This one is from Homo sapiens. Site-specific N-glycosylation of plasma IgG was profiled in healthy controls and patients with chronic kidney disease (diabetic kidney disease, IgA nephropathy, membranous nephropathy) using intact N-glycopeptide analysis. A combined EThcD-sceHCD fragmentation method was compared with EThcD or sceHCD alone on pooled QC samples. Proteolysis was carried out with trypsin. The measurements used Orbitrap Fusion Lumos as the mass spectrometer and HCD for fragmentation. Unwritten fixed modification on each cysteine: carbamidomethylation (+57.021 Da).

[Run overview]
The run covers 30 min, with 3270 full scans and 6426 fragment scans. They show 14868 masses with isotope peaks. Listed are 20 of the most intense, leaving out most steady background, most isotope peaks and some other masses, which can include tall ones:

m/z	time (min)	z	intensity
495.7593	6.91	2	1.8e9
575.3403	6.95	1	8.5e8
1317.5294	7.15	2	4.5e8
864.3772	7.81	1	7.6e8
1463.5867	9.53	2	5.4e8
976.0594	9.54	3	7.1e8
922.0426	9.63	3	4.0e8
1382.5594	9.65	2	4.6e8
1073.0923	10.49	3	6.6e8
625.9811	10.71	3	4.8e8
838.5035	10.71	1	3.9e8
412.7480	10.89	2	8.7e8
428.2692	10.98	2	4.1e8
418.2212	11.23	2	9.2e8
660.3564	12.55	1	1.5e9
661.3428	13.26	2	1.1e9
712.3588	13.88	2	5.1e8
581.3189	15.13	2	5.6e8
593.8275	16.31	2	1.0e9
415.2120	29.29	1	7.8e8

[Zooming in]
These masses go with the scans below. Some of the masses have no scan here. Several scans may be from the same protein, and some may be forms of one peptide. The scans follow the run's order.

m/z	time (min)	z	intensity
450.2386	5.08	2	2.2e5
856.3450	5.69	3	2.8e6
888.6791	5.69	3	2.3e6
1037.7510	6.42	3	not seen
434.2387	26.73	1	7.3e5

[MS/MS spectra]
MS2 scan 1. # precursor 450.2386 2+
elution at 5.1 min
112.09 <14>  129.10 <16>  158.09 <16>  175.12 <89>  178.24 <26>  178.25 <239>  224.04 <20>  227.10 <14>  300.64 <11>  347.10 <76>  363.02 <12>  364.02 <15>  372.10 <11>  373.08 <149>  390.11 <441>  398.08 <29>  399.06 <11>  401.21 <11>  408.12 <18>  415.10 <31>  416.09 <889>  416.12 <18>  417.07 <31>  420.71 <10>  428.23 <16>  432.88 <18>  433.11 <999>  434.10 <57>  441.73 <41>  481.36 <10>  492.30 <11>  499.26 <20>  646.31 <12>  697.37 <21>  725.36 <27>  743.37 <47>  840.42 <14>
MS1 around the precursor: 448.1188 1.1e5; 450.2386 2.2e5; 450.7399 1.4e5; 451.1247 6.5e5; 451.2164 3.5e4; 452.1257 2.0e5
Peak labels: 112.09 [immonium R-NH3], 158.09 [y1-NH3], 175.12 [y1], 401.21 [y3], 428.23 [b4], 441.73 [precursor-NH3++], 499.26 [b5], 725.36 [b7], 743.37 [y7]
Peptide candidates:
  RAAEAEPR - 25%
  EAARAEPR - 15%
Protein: Eukaryotic translation initiation factor 3 subunit B (EIF3B, P55884), if the peptide is right

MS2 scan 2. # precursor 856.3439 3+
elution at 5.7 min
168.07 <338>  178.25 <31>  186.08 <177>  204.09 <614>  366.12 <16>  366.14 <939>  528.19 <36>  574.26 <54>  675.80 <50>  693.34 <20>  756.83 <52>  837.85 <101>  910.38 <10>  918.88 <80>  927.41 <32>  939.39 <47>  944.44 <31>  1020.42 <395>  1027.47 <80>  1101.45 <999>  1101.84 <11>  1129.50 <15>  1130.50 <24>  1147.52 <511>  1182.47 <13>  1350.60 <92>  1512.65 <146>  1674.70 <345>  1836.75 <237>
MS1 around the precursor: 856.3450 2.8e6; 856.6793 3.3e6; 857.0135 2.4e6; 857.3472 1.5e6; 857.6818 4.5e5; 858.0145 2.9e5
Peak labels: nothing assigned
Peptide candidates: unknown

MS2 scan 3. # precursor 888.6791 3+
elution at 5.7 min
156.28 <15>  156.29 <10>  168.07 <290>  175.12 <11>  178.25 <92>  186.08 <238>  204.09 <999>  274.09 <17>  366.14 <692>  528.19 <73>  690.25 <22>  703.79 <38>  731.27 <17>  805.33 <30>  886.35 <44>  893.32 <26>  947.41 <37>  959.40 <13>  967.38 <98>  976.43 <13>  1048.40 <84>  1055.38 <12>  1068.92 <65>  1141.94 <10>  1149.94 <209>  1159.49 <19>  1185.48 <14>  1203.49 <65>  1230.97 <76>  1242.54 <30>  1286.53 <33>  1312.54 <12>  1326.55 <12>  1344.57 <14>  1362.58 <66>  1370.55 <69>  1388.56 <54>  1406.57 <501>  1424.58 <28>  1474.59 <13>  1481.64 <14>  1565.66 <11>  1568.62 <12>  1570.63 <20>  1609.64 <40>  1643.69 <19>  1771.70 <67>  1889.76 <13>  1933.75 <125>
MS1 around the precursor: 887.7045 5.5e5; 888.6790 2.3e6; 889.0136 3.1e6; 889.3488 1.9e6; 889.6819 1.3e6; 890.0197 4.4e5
Peak labels: nothing assigned
Peptide candidates: unidentified

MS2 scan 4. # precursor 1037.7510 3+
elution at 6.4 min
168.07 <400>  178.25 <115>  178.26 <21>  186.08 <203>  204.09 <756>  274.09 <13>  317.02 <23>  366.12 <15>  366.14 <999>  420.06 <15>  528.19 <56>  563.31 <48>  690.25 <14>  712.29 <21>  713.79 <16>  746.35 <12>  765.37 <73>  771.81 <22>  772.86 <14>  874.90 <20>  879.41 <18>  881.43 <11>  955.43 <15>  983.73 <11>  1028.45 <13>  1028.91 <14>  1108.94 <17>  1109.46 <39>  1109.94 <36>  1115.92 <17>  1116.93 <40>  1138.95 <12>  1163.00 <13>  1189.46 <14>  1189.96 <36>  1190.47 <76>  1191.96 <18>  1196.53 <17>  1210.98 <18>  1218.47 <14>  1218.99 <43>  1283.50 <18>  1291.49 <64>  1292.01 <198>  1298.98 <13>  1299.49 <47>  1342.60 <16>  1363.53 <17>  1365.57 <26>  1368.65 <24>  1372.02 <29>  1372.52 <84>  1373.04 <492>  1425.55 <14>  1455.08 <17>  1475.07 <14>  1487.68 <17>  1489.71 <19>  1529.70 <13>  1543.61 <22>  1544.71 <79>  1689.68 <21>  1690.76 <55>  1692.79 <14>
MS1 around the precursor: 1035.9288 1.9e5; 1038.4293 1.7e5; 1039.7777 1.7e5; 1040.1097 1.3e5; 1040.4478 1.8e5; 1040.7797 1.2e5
Peak labels: 168.07 [ox HexNAc-2H2O], 186.08 [ox HexNAc-H2O], 204.09 [ox HexNAc], 366.14 [ox HexHexNAc], 528.19 [ox Hex2HexNAc], 563.31 [y5], 765.37 [y7], 879.41 [y8], 1196.53 [Y1], 1342.60 [Y1+Fuc]
Peptide candidates:
  NNSDISSTR with an N-glycan of about 2118 Da, composition not settled - 90%
Protein: Immunoglobulin heavy constant mu (IGHM, P01871)

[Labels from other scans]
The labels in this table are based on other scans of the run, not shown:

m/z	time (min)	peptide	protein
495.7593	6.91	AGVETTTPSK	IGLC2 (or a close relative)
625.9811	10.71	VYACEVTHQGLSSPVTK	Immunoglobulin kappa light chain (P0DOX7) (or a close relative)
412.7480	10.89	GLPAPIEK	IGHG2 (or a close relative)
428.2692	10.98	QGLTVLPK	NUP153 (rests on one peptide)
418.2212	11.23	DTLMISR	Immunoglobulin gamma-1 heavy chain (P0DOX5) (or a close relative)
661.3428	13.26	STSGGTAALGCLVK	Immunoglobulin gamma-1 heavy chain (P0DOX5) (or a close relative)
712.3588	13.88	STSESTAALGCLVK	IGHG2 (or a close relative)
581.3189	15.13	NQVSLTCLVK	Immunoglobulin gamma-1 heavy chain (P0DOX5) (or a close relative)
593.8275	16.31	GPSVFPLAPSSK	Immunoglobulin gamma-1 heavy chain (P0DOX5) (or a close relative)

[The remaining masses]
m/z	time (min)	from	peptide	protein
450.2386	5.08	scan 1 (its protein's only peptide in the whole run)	RAAEAEPR (only a guess)	EIF3B, if the peptide is right (rests on one peptide)
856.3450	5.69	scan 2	no label	-
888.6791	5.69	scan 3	no label	-
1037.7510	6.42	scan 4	NNSDISSTR with an N-glycan of about 2118 Da, composition not settled	IGHM
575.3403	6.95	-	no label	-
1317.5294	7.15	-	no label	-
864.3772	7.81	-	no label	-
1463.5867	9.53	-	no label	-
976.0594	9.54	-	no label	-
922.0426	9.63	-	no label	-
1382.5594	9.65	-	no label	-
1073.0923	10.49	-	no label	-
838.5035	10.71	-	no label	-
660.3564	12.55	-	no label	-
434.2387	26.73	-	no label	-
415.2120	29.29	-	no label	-